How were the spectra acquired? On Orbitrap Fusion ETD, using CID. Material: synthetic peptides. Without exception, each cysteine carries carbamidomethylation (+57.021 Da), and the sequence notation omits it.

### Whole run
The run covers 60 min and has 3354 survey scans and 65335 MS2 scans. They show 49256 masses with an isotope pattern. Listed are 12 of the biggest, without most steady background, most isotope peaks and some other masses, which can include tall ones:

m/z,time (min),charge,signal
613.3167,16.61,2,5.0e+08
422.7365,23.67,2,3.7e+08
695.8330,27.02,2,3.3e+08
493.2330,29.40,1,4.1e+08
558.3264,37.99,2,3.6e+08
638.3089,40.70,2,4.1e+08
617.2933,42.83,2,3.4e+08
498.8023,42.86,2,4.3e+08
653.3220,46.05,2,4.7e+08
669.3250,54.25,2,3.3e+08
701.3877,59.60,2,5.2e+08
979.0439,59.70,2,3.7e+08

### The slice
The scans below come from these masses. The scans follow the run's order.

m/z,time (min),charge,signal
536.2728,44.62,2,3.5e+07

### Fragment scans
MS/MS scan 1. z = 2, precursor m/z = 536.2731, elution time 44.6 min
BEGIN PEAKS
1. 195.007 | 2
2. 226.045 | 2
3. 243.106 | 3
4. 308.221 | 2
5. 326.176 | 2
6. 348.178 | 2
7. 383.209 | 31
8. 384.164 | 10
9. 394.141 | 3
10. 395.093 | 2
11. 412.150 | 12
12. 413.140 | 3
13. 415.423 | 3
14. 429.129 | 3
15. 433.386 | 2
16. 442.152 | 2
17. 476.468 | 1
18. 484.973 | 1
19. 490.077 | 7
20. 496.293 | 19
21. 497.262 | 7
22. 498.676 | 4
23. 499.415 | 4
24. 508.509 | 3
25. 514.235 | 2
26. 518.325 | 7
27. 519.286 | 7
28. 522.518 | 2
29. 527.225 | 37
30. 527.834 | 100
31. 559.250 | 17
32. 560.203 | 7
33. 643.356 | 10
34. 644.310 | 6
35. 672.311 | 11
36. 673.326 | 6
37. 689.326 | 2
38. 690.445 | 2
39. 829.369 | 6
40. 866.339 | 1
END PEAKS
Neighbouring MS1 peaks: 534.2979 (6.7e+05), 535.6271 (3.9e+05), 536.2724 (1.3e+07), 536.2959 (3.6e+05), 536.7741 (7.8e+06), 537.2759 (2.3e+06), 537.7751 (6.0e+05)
Match: QNWFLGHLG
ID confidence: 0.99
Other contenders: none in contention
Fragment matches: 243.106: b2 | 326.176: y3 | 383.209: y4 | 412.150: b3-NH3 | 496.293: y5 | 559.250: b4-NH3 | 643.356: y6 | 672.311: b5-NH3 | 673.326: b5-NH3 isotope | 689.326: b5

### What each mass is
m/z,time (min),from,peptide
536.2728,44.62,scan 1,QNWFLGHLG